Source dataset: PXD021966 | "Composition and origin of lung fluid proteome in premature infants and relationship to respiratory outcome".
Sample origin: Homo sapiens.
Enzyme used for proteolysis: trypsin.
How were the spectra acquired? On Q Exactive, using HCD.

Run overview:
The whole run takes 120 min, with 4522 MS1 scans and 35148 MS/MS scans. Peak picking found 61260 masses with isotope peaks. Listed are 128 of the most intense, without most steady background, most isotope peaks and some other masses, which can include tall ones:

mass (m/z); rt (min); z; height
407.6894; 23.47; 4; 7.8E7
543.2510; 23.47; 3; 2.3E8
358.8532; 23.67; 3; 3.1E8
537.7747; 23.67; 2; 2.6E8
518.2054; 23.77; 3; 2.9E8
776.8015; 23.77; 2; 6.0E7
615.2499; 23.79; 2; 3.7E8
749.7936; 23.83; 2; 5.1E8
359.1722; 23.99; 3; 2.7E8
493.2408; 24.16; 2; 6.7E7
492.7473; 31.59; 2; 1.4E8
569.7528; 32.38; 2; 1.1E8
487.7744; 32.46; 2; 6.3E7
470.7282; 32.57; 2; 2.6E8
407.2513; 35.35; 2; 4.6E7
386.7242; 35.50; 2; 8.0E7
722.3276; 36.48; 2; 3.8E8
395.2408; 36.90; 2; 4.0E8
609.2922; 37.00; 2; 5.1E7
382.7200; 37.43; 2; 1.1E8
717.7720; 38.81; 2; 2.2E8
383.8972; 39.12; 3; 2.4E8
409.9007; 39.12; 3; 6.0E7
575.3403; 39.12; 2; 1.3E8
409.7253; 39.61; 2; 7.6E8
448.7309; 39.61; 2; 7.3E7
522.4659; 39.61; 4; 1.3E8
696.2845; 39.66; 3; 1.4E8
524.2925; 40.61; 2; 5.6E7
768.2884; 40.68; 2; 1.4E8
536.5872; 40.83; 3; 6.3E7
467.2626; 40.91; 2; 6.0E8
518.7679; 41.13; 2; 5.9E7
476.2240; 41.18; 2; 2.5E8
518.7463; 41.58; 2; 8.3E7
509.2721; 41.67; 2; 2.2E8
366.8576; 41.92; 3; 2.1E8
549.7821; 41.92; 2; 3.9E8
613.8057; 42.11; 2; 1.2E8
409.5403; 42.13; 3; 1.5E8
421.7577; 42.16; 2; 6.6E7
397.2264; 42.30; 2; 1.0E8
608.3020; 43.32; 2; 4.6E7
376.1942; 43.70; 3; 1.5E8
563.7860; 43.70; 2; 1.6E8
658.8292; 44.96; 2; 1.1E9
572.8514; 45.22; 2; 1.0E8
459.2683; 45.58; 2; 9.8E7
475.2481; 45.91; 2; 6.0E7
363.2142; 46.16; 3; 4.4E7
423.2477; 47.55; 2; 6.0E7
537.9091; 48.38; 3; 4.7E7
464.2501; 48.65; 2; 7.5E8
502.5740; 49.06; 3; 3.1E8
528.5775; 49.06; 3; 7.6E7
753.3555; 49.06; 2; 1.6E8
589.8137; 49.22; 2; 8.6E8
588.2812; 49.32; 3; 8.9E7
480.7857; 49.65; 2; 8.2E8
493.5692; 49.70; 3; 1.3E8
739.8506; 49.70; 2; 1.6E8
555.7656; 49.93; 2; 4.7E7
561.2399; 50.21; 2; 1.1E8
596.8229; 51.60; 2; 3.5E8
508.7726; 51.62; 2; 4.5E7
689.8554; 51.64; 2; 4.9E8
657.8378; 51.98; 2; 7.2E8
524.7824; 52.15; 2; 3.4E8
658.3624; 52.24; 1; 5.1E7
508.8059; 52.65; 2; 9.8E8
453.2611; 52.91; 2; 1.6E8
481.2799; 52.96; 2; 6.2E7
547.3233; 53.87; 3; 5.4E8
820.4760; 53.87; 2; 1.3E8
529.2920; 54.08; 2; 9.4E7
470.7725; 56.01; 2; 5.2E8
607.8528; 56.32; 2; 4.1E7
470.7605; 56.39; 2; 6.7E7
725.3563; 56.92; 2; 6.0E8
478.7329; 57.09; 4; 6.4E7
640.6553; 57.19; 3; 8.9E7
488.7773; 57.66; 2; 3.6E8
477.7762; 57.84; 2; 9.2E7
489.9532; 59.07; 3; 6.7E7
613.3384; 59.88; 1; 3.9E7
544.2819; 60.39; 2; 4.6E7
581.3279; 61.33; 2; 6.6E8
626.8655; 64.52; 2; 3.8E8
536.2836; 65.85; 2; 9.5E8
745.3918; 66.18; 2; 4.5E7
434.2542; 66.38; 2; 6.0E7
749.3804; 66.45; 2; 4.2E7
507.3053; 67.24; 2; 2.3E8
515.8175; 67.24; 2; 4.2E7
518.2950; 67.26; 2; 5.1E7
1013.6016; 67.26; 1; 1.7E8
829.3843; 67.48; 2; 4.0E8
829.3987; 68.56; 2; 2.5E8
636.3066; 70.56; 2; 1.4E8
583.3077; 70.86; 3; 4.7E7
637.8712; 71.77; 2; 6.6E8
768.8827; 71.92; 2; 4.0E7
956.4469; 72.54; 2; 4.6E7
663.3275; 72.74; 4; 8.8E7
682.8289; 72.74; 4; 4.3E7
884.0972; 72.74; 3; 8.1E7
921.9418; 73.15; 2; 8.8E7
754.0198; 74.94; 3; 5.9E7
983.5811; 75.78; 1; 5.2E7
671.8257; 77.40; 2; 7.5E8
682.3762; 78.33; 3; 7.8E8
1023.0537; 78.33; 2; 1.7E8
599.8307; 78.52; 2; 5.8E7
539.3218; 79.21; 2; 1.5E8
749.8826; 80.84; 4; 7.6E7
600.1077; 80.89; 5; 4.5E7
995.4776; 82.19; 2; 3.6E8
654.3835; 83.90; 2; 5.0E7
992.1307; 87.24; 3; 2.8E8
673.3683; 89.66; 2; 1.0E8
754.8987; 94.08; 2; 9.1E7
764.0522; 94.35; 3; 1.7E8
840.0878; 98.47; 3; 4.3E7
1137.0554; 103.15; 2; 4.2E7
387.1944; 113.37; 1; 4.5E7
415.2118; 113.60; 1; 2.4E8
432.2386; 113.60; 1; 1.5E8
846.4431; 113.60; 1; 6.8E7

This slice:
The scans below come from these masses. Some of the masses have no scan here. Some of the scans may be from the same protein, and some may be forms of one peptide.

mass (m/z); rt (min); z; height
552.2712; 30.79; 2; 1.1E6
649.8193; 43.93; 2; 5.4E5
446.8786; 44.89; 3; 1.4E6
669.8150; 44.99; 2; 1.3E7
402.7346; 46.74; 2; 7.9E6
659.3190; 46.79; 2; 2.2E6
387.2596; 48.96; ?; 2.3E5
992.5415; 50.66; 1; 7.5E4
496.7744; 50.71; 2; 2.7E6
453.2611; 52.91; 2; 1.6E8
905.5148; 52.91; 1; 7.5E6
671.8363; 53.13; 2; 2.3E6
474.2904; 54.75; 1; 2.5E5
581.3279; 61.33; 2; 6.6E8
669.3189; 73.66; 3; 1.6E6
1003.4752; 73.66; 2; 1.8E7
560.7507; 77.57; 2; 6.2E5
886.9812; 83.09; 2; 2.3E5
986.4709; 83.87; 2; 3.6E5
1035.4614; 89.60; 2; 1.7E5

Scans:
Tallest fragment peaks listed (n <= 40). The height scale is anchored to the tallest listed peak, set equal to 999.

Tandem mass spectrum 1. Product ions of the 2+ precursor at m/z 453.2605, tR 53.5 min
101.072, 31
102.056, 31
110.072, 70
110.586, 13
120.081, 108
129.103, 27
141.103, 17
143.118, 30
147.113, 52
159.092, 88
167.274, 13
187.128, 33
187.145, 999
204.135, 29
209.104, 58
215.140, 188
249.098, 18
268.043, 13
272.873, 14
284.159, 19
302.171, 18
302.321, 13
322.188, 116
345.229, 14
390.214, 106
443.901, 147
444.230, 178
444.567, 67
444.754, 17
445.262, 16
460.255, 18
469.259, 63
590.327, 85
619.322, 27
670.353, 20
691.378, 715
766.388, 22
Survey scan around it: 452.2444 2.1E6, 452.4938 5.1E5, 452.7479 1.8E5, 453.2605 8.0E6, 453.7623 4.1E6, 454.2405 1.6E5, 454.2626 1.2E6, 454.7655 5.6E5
Top candidate: TITSLWGK (almost certain)
Protein: Hemoglobin subunit gamma-2 (HBG2, P69892) (or a close relative)
Assignments:
101.072, 31 n/a
102.056, 31 n/a
110.072, 70 n/a
110.586, 13 n/a
120.081, 108 n/a
129.103, 27 y1-H2O
141.103, 17 n/a
143.118, 30 n/a
147.113, 52 y1
159.092, 88 imm W
167.274, 13 n/a
187.128, 33 n/a
187.145, 999 a2
204.135, 29 y2
209.104, 58 n/a
215.140, 188 b2
249.098, 18 n/a
268.043, 13 n/a
272.873, 14 n/a
284.159, 19 internal ITS-H2O
302.171, 18 internal ITS
302.321, 13 n/a
322.188, 116 n/a
345.229, 14 n/a
390.214, 106 y3
443.901, 147 n/a
444.230, 178 n/a
444.567, 67 n/a
444.754, 17 n/a
445.262, 16 n/a
460.255, 18 n/a
469.259, 63 n/a
590.327, 85 y5
619.322, 27 n/a
670.353, 20 n/a
691.378, 715 y6
766.388, 22 n/a

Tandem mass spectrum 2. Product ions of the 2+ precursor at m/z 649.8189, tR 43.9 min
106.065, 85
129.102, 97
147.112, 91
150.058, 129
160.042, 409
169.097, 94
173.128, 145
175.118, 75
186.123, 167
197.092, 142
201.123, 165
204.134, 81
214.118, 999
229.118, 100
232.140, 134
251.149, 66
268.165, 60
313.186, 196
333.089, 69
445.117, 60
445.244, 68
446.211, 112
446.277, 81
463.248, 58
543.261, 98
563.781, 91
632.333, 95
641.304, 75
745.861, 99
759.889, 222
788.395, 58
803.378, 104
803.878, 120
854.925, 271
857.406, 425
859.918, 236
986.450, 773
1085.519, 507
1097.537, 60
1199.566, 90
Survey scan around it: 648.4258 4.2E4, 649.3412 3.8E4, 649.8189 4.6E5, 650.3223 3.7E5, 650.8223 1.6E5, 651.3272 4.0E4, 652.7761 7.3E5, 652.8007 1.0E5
Top candidate: VNVED(-18.01)AGGETLGR (highly likely)
Protein: Hemoglobin subunit gamma-2 (HBG2, P69892) (or a close relative)
Assignments:
106.065, 85 n/a
129.102, 97 n/a
147.112, 91 n/a
150.058, 129 n/a
160.042, 409 n/a
169.097, 94 n/a
173.128, 145 n/a
175.118, 75 y1
186.123, 167 a2
197.092, 142 b2-NH3
201.123, 165 internal VE-CO
204.134, 81 n/a
214.118, 999 b2
229.118, 100 internal VE
232.140, 134 y2
251.149, 66 n/a
268.165, 60 n/a
313.186, 196 b3
333.089, 69 n/a
445.117, 60 n/a
445.244, 68 n/a
446.211, 112 n/a
446.277, 81 n/a
463.248, 58 n/a
543.261, 98 y11++
563.781, 91 n/a
632.333, 95 y6
641.304, 75 prec-NH3++
745.861, 99 n/a
759.889, 222 n/a
788.395, 58 n/a
803.378, 104 n/a
803.878, 120 n/a
854.925, 271 n/a
857.406, 425 y9
859.918, 236 n/a
986.450, 773 y10
1085.519, 507 y11
1097.537, 60 n/a
1199.566, 90 y12

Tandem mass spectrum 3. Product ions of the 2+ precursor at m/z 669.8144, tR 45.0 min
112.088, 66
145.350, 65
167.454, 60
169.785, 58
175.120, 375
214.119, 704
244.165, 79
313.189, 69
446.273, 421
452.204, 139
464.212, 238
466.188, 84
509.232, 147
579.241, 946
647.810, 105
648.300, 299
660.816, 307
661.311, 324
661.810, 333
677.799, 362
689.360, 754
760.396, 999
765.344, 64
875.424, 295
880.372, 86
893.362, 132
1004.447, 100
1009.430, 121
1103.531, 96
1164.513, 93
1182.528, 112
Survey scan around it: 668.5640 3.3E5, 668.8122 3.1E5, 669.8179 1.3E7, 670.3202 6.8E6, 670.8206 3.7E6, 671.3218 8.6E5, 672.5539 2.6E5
Compared with scan 2, the neutral mass is about 39.99 Da heavier. The peaks in common include scan 2's b2, b3 and y1.
Top candidate: VNVEDAGGETLGR and a sodium ion in place of a proton (+21.982 Da), position not fixed by the fragments (highly likely)
Protein: Hemoglobin subunit gamma-2 (HBG2, P69892) (or a close relative)
Assignments:
112.088, 66 imm R-NH3
145.350, 65 n/a
167.454, 60 n/a
169.785, 58 n/a
175.120, 375 y1
214.119, 704 b2
244.165, 79 n/a
313.189, 69 b3
446.273, 421 y4
452.204, 139 n/a
464.212, 238 b4
466.188, 84 n/a
509.232, 147 n/a
579.241, 946 b5
647.810, 105 n/a
648.300, 299 n/a
660.816, 307 prec-H2O++
661.311, 324 prec-NH3++
661.810, 333 prec-NH3++ isotope
677.799, 362 n/a
689.360, 754 y7
760.396, 999 y8
765.344, 64 n/a
875.424, 295 y9
880.372, 86 n/a
893.362, 132 b9
1004.447, 100 n/a
1009.430, 121 y10-NH3
1103.531, 96 n/a
1164.513, 93 b12
1182.528, 112 n/a

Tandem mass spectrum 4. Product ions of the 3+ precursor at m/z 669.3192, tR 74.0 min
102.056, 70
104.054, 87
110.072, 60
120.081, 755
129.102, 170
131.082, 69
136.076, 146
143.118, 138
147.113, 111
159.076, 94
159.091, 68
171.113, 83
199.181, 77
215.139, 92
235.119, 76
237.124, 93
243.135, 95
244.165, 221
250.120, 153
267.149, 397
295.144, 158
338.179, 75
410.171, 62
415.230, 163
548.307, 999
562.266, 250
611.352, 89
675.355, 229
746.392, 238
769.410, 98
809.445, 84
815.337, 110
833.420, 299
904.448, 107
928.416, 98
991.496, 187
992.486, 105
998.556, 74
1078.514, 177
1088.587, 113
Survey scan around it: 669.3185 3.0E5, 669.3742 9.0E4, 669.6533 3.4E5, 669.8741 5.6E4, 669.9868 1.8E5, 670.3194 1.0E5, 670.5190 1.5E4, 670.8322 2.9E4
Top candidate: FFDSFGNLSSASAIM(+15.99)GNPK (almost certain)
Protein: Hemoglobin subunit gamma-2 (HBG2, P69892) (or a close relative)
Assignments:
102.056, 70 n/a
104.054, 87 imm M
110.072, 60 n/a
120.081, 755 imm F
129.102, 170 y1-H2O
131.082, 69 internal SA-CO
136.076, 146 n/a
143.118, 138 n/a
147.113, 111 y1
159.076, 94 internal SA
159.091, 68 n/a
171.113, 83 n/a
199.181, 77 n/a
215.139, 92 n/a
235.119, 76 n/a
237.124, 93 n/a
243.135, 95 n/a
244.165, 221 y2
250.120, 153 n/a
267.149, 397 a2
295.144, 158 b2
338.179, 75 y6++
410.171, 62 b3
415.230, 163 y4
548.307, 999 n/a
562.266, 250 y5
611.352, 89 y6-CH4SO
675.355, 229 y6
746.392, 238 y7
769.410, 98 n/a
809.445, 84 n/a
815.337, 110 b7
833.420, 299 y8
904.448, 107 y9
928.416, 98 b8
991.496, 187 y10
992.486, 105 n/a
998.556, 74 n/a
1078.514, 177 y11
1088.587, 113 n/a

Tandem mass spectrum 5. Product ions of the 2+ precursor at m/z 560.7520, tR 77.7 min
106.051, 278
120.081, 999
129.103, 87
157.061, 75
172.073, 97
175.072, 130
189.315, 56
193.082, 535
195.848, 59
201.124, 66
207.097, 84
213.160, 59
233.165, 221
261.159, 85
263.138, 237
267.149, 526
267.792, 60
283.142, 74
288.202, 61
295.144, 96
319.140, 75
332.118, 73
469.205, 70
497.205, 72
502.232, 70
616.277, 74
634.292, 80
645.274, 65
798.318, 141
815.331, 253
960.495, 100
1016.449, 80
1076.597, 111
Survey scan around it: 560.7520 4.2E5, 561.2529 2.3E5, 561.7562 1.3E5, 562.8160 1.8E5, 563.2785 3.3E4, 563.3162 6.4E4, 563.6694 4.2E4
Against scan 4, the neutral mass is about 885.45 Da lighter. Recurring here: that scan's b2 and b7. Shifted by that mass: that scan's y10 to 106.05 (y1 here).
Top candidate: FFDSFGNLSS (almost certain)
Protein: Hemoglobin subunit gamma-2 (HBG2, P69892) (or a close relative)
Assignments:
106.051, 278 y1
120.081, 999 imm F
129.103, 87 n/a
157.061, 75 n/a
172.073, 97 internal GN
175.072, 130 y2-H2O
189.315, 56 n/a
193.082, 535 y2
195.848, 59 n/a
201.124, 66 internal LS
207.097, 84 n/a
213.160, 59 n/a
233.165, 221 n/a
261.159, 85 n/a
263.138, 237 n/a
267.149, 526 a2
267.792, 60 n/a
283.142, 74 n/a
288.202, 61 n/a
295.144, 96 b2
319.140, 75 internal FGN
332.118, 73 n/a
469.205, 70 n/a
497.205, 72 b4
502.232, 70 n/a
616.277, 74 n/a
634.292, 80 n/a
645.274, 65 n/a
798.318, 141 b7-NH3
815.331, 253 b7
960.495, 100 n/a
1016.449, 80 n/a
1076.597, 111 n/a

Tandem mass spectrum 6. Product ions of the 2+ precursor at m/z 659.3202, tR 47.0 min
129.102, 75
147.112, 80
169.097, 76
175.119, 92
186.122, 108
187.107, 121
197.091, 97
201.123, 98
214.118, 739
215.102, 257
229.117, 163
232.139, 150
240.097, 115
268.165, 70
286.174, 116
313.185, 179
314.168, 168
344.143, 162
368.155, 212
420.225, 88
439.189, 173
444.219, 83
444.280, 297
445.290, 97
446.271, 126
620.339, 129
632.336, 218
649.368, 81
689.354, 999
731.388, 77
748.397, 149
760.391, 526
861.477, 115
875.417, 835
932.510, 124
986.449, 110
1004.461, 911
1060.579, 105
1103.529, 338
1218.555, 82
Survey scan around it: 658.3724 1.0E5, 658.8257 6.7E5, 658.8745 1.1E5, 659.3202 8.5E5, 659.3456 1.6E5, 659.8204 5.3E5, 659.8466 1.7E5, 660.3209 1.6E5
Compared with scan 2, the neutral mass is about 19.00 Da heavier. Recurring here: that scan's y1, y2 and y6. Shifted by that mass: that scan's y12 to 1218.56.
Top candidate: VN(+0.98)VEDAGGETLGR (more likely than not); else VNVEDAGGETLGR picked at isotope +1 (less likely)
Protein: Hemoglobin subunit gamma-2 (HBG2, P69892) (or a close relative)
Assignments (first sequence):
129.102, 75 n/a
147.112, 80 n/a
169.097, 76 n/a
175.119, 92 y1
186.122, 108 n/a
187.107, 121 a2
197.091, 97 b2-H2O
201.123, 98 internal VE-CO
214.118, 739 n/a
215.102, 257 b2
229.117, 163 internal VE
232.139, 150 y2
240.097, 115 n/a
268.165, 70 n/a
286.174, 116 a3
313.185, 179 n/a
314.168, 168 b3
344.143, 162 internal N(+0.98)VE
368.155, 212 n/a
420.225, 88 n/a
439.189, 173 n/a
444.219, 83 n/a
444.280, 297 n/a
445.290, 97 n/a
446.271, 126 y4
620.339, 129 n/a
632.336, 218 y6
649.368, 81 n/a
689.354, 999 y7
731.388, 77 n/a
748.397, 149 n/a
760.391, 526 y8
861.477, 115 n/a
875.417, 835 y9
932.510, 124 n/a
986.449, 110 y10-H2O
1004.461, 911 y10
1060.579, 105 n/a
1103.529, 338 y11
1218.555, 82 y12

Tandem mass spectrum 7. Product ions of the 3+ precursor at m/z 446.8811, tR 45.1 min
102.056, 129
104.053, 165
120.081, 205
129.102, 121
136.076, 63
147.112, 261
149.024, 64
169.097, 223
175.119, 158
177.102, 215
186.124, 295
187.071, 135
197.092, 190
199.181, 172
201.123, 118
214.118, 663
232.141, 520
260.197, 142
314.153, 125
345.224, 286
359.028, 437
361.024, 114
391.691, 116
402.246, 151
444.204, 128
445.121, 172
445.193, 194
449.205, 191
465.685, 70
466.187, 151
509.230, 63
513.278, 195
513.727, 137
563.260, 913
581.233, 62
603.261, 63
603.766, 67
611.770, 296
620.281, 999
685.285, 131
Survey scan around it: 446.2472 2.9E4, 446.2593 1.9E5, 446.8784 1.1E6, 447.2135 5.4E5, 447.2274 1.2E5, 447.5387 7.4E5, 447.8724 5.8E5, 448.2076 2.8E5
Relative to scan 2, this peptide measures about 40.00 Da heavier. Recurring here: that scan's b2, y1 and y2. Moved by the same mass, divided by the ion's charge: that scan's y11++ to 563.26.
Top candidate: VNVEDAGGETLGR and a sodium ion in place of a proton (+21.982 Da), position not fixed by the fragments (highly likely)
Protein: Hemoglobin subunit gamma-2 (HBG2, P69892) (or a close relative)
Assignments:
102.056, 129 imm E
104.053, 165 n/a
120.081, 205 n/a
129.102, 121 n/a
136.076, 63 n/a
147.112, 261 n/a
149.024, 64 n/a
169.097, 223 n/a
175.119, 158 y1
177.102, 215 n/a
186.124, 295 a2
187.071, 135 internal DA
197.092, 190 b2-NH3
199.181, 172 n/a
201.123, 118 n/a
214.118, 663 b2
232.141, 520 y2
260.197, 142 n/a
314.153, 125 n/a
345.224, 286 y3
359.028, 437 n/a
361.024, 114 n/a
391.691, 116 y8++
402.246, 151 n/a
444.204, 128 n/a
445.121, 172 n/a
445.193, 194 n/a
449.205, 191 y9++
465.685, 70 n/a
466.187, 151 n/a
509.230, 63 n/a
513.278, 195 n/a
513.727, 137 y10++
563.260, 913 y11++
581.233, 62 n/a
603.261, 63 n/a
603.766, 67 n/a
611.770, 296 y12-NH3++
620.281, 999 y12++
685.285, 131 n/a

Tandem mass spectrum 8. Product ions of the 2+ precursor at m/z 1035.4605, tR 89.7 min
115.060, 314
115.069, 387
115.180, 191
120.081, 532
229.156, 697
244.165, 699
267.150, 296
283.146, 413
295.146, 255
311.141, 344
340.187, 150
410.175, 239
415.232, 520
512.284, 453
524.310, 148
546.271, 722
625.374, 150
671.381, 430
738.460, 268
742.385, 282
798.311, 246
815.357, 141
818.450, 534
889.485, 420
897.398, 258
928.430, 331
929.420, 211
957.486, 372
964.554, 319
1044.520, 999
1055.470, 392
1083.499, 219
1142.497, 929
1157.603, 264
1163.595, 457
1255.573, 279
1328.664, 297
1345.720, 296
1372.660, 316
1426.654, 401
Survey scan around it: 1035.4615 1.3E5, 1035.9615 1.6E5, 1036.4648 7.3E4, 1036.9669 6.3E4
Compared with scan 4, the neutral mass is about 63.97 Da heavier. Shared peaks include that scan's b2, b3, b7, b8, y2 and y4. Shifted by that mass: scan 4's y8 to 897.40, y10 to 1055.47, y11 to 1142.50.
Top candidate: FFDSFGNLSSAS(+79.97)AIMGNPK (highly likely)
Protein: Hemoglobin subunit gamma-2 (HBG2, P69892) (or a close relative)
Assignments:
115.060, 314 n/a
115.069, 387 n/a
115.180, 191 n/a
120.081, 532 imm F
229.156, 697 n/a
244.165, 699 y2
267.150, 296 a2
283.146, 413 n/a
295.146, 255 b2
311.141, 344 n/a
340.187, 150 n/a
410.175, 239 b3
415.232, 520 y4
512.284, 453 n/a
524.310, 148 n/a
546.271, 722 y5
625.374, 150 n/a
671.381, 430 n/a
738.460, 268 n/a
742.385, 282 n/a
798.311, 246 b7-NH3
815.357, 141 b7
818.450, 534 n/a
889.485, 420 n/a
897.398, 258 y8
928.430, 331 b8
929.420, 211 n/a
957.486, 372 y10-H3PO4
964.554, 319 n/a
1044.520, 999 y11-H3PO4
1055.470, 392 y10
1083.499, 219 n/a
1142.497, 929 y11
1157.603, 264 y12-H3PO4
1163.595, 457 n/a
1255.573, 279 y12
1328.664, 297 y14-H3PO4
1345.720, 296 n/a
1372.660, 316 n/a
1426.654, 401 y14

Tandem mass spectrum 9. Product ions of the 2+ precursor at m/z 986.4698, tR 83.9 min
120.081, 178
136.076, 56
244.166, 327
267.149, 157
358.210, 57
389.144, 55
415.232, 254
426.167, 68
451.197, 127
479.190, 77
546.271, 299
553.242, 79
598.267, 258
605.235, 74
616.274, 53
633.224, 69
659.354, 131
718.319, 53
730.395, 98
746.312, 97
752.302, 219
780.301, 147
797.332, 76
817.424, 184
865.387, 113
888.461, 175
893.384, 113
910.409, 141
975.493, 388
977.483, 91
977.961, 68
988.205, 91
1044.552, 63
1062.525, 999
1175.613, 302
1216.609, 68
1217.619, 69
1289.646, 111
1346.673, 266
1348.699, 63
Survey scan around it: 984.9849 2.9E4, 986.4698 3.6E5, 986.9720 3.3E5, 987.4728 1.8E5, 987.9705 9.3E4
Against scan 8, the neutral mass is about 97.98 Da lighter. Shared peaks include scan 8's y2, y4 and y5.
Top candidate: FFD(-18.01)SFGNLSSASAIMGNPK (more likely than not); else FFDS(-18.01)FGNLSSASAIMGNPK (less likely)
Protein: Hemoglobin subunit gamma-2 (HBG2, P69892) (or a close relative)
Assignments (first sequence):
120.081, 178 imm F
136.076, 56 n/a
244.166, 327 y2
267.149, 157 a2
358.210, 57 y3
389.144, 55 internal D(-18.01)SFG
415.232, 254 y4
426.167, 68 n/a
451.197, 127 a4
479.190, 77 b4
546.271, 299 y5
553.242, 79 n/a
598.267, 258 n/a
605.235, 74 n/a
616.274, 53 n/a
633.224, 69 n/a
659.354, 131 y6
718.319, 53 n/a
730.395, 98 y7
746.312, 97 n/a
752.302, 219 n/a
780.301, 147 b7-NH3
797.332, 76 b7
817.424, 184 y8
865.387, 113 n/a
888.461, 175 y9
893.384, 113 b8-NH3
910.409, 141 b8
975.493, 388 y10
977.483, 91 n/a
977.961, 68 prec-NH3++
988.205, 91 n/a
1044.552, 63 n/a
1062.525, 999 y11
1175.613, 302 y12
1216.609, 68 n/a
1217.619, 69 n/a
1289.646, 111 y13
1346.673, 266 y14
1348.699, 63 n/a

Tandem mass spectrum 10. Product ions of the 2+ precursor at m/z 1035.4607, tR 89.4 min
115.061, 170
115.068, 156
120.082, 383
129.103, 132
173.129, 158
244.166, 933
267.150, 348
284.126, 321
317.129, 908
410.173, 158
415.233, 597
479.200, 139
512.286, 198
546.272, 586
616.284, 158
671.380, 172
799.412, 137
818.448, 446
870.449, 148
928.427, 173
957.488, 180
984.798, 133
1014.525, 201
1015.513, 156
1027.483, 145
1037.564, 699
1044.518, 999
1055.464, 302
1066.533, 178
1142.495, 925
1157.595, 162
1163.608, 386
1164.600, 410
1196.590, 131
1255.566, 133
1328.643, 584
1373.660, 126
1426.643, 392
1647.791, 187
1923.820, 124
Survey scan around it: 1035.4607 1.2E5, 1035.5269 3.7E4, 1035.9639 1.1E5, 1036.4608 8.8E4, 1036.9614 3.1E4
Same precursor as scan 8 and at about the same time. Recurring here: scan 8's b8, y2, y4, y5, y10, y11, y12 and y14.
Top candidate: FFDSFGNLSSAS(+79.97)AIMGNPK (highly likely)
Protein: Hemoglobin subunit gamma-2 (HBG2, P69892) (or a close relative)
Assignments:
115.061, 170 n/a
115.068, 156 n/a
120.082, 383 imm F
129.103, 132 y1-H2O
173.129, 158 n/a
244.166, 933 y2
267.150, 348 a2
284.126, 321 n/a
317.129, 908 n/a
410.173, 158 b3
415.233, 597 y4
479.200, 139 b4-H2O
512.286, 198 n/a
546.272, 586 y5
616.284, 158 n/a
671.380, 172 n/a
799.412, 137 y8-H3PO4
818.448, 446 n/a
870.449, 148 y9-H3PO4
928.427, 173 b8
957.488, 180 y10-H3PO4
984.798, 133 n/a
1014.525, 201 n/a
1015.513, 156 n/a
1027.483, 145 n/a
1037.564, 699 n/a
1044.518, 999 y11-H3PO4
1055.464, 302 y10
1066.533, 178 n/a
1142.495, 925 y11
1157.595, 162 y12-H3PO4
1163.608, 386 n/a
1164.600, 410 n/a
1196.590, 131 n/a
1255.566, 133 y12
1328.643, 584 n/a
1373.660, 126 n/a
1426.643, 392 y14
1647.791, 187 n/a
1923.820, 124 b18

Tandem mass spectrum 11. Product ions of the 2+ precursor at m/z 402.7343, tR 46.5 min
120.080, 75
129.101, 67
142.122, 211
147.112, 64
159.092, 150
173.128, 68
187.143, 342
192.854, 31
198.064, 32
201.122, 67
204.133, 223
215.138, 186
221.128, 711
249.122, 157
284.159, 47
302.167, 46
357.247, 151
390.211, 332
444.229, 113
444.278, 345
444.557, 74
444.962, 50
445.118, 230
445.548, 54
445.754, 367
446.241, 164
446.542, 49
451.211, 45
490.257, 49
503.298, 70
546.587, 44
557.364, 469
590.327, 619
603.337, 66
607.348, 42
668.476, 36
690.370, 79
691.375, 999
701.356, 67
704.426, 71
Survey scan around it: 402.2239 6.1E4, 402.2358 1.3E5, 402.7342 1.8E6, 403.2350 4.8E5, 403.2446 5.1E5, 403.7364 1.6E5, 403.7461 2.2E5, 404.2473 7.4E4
Against scan 1, the neutral mass is about 101.05 Da lighter. The peaks in common include that scan's y1, y2, y3, y5 and y6.
Top candidate: ITSLWGK (almost certain)
Protein: Hemoglobin subunit gamma-2 (HBG2, P69892) (or a close relative)
Assignments:
120.080, 75 n/a
129.101, 67 y1-H2O
142.122, 211 n/a
147.112, 64 y1
159.092, 150 imm W
173.128, 68 internal SL-CO
187.143, 342 a2
192.854, 31 n/a
198.064, 32 n/a
201.122, 67 internal SL
204.133, 223 y2
215.138, 186 b2
221.128, 711 n/a
249.122, 157 n/a
284.159, 47 b3-H2O
302.167, 46 b3
357.247, 151 n/a
390.211, 332 y3
444.229, 113 n/a
444.278, 345 n/a
444.557, 74 n/a
444.962, 50 n/a
445.118, 230 n/a
445.548, 54 n/a
445.754, 367 n/a
446.241, 164 n/a
446.542, 49 n/a
451.211, 45 n/a
490.257, 49 n/a
503.298, 70 y4
546.587, 44 n/a
557.364, 469 n/a
590.327, 619 y5
603.337, 66 n/a
607.348, 42 n/a
668.476, 36 n/a
690.370, 79 n/a
691.375, 999 y6
701.356, 67 n/a
704.426, 71 n/a

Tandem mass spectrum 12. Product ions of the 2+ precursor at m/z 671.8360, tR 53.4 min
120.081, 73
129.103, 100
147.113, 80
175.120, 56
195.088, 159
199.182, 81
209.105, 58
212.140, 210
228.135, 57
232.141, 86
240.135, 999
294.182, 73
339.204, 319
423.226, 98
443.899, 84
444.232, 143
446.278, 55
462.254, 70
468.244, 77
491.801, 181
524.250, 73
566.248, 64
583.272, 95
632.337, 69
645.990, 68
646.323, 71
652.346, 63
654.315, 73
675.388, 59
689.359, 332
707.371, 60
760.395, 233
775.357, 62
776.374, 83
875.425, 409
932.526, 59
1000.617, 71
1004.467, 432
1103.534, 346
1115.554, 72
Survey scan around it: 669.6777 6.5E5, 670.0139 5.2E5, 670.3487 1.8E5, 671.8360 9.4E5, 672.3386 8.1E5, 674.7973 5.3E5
Against scan 3, this peptide measures about 4.04 Da heavier. Recurring here: scan 3's y1, y4, y7, y8 and y9. Shifted by that mass: scan 3's b4 to 468.24, b5 to 583.27.
Top candidate: (+26.02)-VNVEDAGGETLGR (highly likely)
Protein: Hemoglobin subunit gamma-2 (HBG2, P69892) (or a close relative)
Assignments:
120.081, 73 n/a
129.103, 100 n/a
147.113, 80 n/a
175.120, 56 y1
195.088, 159 n/a
199.182, 81 n/a
209.105, 58 n/a
212.140, 210 a2
228.135, 57 n/a
232.141, 86 y2
240.135, 999 b2
294.182, 73 n/a
339.204, 319 b3
423.226, 98 n/a
443.899, 84 n/a
444.232, 143 n/a
446.278, 55 y4
462.254, 70 n/a
468.244, 77 b4
491.801, 181 n/a
524.250, 73 n/a
566.248, 64 b5-NH3
583.272, 95 b5
632.337, 69 y6
645.990, 68 n/a
646.323, 71 n/a
652.346, 63 n/a
654.315, 73 b6
675.388, 59 n/a
689.359, 332 y7
707.371, 60 n/a
760.395, 233 y8
775.357, 62 n/a
776.374, 83 n/a
875.425, 409 y9
932.526, 59 n/a
1000.617, 71 n/a
1004.467, 432 y10
1103.534, 346 y11
1115.554, 72 n/a

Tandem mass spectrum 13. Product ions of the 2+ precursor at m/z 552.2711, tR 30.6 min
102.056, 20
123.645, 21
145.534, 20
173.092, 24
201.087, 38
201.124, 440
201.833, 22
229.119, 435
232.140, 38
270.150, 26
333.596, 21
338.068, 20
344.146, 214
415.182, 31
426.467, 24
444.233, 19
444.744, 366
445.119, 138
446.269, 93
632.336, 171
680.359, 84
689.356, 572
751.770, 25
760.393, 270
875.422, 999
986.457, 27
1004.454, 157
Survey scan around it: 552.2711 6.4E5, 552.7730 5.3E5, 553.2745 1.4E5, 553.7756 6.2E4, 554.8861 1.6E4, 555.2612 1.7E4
Relative to scan 2, the neutral mass is about 195.10 Da lighter. Shared peaks include that scan's y2 and y6. Moved by the same mass: scan 2's y12 to 1004.45 (y10 here).
Top candidate: VEDAGGETLGR (almost certain)
Protein: Hemoglobin subunit gamma-2 (HBG2, P69892) (or a close relative)
Assignments:
102.056, 20 imm E
123.645, 21 n/a
145.534, 20 n/a
173.092, 24 n/a
201.087, 38 n/a
201.124, 440 a2
201.833, 22 n/a
229.119, 435 b2
232.140, 38 y2
270.150, 26 n/a
333.596, 21 n/a
338.068, 20 n/a
344.146, 214 b3
415.182, 31 b4
426.467, 24 n/a
444.233, 19 n/a
444.744, 366 n/a
445.119, 138 n/a
446.269, 93 y4
632.336, 171 y6
680.359, 84 n/a
689.356, 572 y7
751.770, 25 n/a
760.393, 270 y8
875.422, 999 y9
986.457, 27 y10-H2O
1004.454, 157 y10

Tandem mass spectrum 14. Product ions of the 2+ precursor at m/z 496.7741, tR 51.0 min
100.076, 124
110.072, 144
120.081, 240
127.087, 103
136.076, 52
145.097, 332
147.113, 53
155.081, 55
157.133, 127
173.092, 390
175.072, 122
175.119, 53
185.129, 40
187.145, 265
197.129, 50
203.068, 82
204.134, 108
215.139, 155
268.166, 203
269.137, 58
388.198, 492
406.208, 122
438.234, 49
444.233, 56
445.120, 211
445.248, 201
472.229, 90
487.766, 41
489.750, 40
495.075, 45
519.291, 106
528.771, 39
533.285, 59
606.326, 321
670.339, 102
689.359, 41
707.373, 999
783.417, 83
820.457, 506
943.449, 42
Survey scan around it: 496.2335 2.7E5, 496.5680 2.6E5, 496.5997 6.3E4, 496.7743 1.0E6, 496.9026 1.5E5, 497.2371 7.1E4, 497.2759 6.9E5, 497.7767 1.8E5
Top candidate: ATITSLW(+15.99)GK (highly likely)
Protein: Hemoglobin subunit gamma-2 (HBG2, P69892) (or a close relative)
Assignments:
100.076, 124 n/a
110.072, 144 n/a
120.081, 240 n/a
127.087, 103 n/a
136.076, 52 n/a
145.097, 332 a2
147.113, 53 y1
155.081, 55 b2-H2O
157.133, 127 n/a
173.092, 390 b2
175.072, 122 n/a
175.119, 53 n/a
185.129, 40 n/a
187.145, 265 internal TI-CO
197.129, 50 internal TI-H2O
203.068, 82 n/a
204.134, 108 y2
215.139, 155 internal TI
268.166, 203 b3-H2O
269.137, 58 n/a
388.198, 492 y3-H2O
406.208, 122 y3
438.234, 49 n/a
444.233, 56 n/a
445.120, 211 n/a
445.248, 201 n/a
472.229, 90 n/a
487.766, 41 prec-H2O++
489.750, 40 n/a
495.075, 45 n/a
519.291, 106 y4
528.771, 39 n/a
533.285, 59 n/a
606.326, 321 y5
670.339, 102 n/a
689.359, 41 y6-H2O
707.373, 999 y6
783.417, 83 n/a
820.457, 506 y7
943.449, 42 n/a

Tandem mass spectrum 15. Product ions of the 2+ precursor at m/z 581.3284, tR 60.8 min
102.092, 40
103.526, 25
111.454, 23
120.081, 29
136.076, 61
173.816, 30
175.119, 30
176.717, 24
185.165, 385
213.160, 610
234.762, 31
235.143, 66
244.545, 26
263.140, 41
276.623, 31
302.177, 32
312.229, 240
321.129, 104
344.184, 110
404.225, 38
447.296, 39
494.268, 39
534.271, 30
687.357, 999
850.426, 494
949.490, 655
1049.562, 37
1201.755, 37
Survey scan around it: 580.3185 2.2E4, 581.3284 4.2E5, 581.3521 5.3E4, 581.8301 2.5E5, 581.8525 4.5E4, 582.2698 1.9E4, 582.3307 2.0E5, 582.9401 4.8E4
Top candidate: LVVYPWTQR (almost certain)
Protein: Hemoglobin subunit gamma-2 (HBG2, P69892) (or a close relative)
Assignments:
102.092, 40 n/a
103.526, 25 n/a
111.454, 23 n/a
120.081, 29 n/a
136.076, 61 imm Y
173.816, 30 n/a
175.119, 30 y1
176.717, 24 n/a
185.165, 385 a2
213.160, 610 b2
234.762, 31 n/a
235.143, 66 internal VY-CO
244.545, 26 n/a
263.140, 41 internal VY
276.623, 31 n/a
302.177, 32 n/a
312.229, 240 b3
321.129, 104 n/a
344.184, 110 y5++
404.225, 38 y3
447.296, 39 n/a
494.268, 39 n/a
534.271, 30 n/a
687.357, 999 y5
850.426, 494 y6
949.490, 655 y7
1049.562, 37 n/a
1201.755, 37 n/a

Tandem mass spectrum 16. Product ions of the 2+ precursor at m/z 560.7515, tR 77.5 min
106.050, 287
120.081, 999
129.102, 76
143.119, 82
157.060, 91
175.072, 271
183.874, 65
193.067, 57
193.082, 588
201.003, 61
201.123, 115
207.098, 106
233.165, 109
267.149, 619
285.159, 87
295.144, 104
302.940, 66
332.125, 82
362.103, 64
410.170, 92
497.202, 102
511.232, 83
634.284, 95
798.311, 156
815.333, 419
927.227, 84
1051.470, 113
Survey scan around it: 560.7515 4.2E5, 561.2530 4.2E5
Same precursor as scan 5 and at about the same time. Shared peaks include that scan's b2, b4, b7, y1 and y2.
Top candidate: FFDSFGNLSS (almost certain)
Protein: Hemoglobin subunit gamma-2 (HBG2, P69892) (or a close relative)
Assignments:
106.050, 287 y1
120.081, 999 imm F
129.102, 76 n/a
143.119, 82 n/a
157.060, 91 n/a
175.072, 271 y2-H2O
183.874, 65 n/a
193.067, 57 n/a
193.082, 588 y2
201.003, 61 n/a
201.123, 115 internal LS
207.098, 106 n/a
233.165, 109 n/a
267.149, 619 a2
285.159, 87 n/a
295.144, 104 b2
302.940, 66 n/a
332.125, 82 n/a
362.103, 64 n/a
410.170, 92 b3
497.202, 102 b4
511.232, 83 n/a
634.284, 95 n/a
798.311, 156 b7-NH3
815.333, 419 b7
927.227, 84 n/a
1051.470, 113 n/a

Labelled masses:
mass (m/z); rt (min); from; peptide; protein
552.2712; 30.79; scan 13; VEDAGGETLGR; HBG2 (or a close relative)
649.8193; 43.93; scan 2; VNVED(-18.01)AGGETLGR; HBG2 (or a close relative)
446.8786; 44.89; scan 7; VNVEDAGGETLGR plus a sodium ion in place of a proton (+21.982 Da), site not determined; HBG2 (or a close relative)
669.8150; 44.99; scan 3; VNVEDAGGETLGR + a sodium ion in place of a proton (+21.982 Da) (site open); HBG2 (or a close relative)
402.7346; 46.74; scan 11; ITSLWGK; HBG2 (or a close relative)
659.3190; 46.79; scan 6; VN(+0.98)VEDAGGETLGR (uncertain); HBG2 (or a close relative)
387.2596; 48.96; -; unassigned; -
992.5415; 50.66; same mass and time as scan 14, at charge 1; ATITSLW(+15.99)GK; HBG2 (or a close relative)
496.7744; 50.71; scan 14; ATITSLW(+15.99)GK; HBG2 (or a close relative)
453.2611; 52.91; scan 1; TITSLWGK; HBG2 (or a close relative)
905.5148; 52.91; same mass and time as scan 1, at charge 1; TITSLWGK; HBG2 (or a close relative)
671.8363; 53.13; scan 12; (+26.02)-VNVEDAGGETLGR; HBG2 (or a close relative)
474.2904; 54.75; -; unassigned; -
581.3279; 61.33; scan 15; LVVYPWTQR; HBG2 (or a close relative)
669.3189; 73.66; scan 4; FFDSFGNLSSASAIM(+15.99)GNPK; HBG2 (or a close relative)
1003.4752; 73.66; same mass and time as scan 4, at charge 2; FFDSFGNLSSASAIM(+15.99)GNPK; HBG2 (or a close relative)
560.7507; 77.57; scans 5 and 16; FFDSFGNLSS; HBG2 (or a close relative)
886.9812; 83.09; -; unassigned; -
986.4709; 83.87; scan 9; FFD(-18.01)SFGNLSSASAIMGNPK (site uncertain); HBG2 (or a close relative)
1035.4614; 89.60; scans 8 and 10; FFDSFGNLSSAS(+79.97)AIMGNPK; HBG2 (or a close relative)

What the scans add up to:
- Scans 1, 2, 3, 4, 5, 6, 7, 8, 9, 10, 11, 12, 13, 14, 15 and 16: 8 peptides of Hemoglobin subunit gamma-2 (HBG2, P69892). These scans cover residues 10-31 and 33-60 of its 147 residues. Each could also come from a close relative.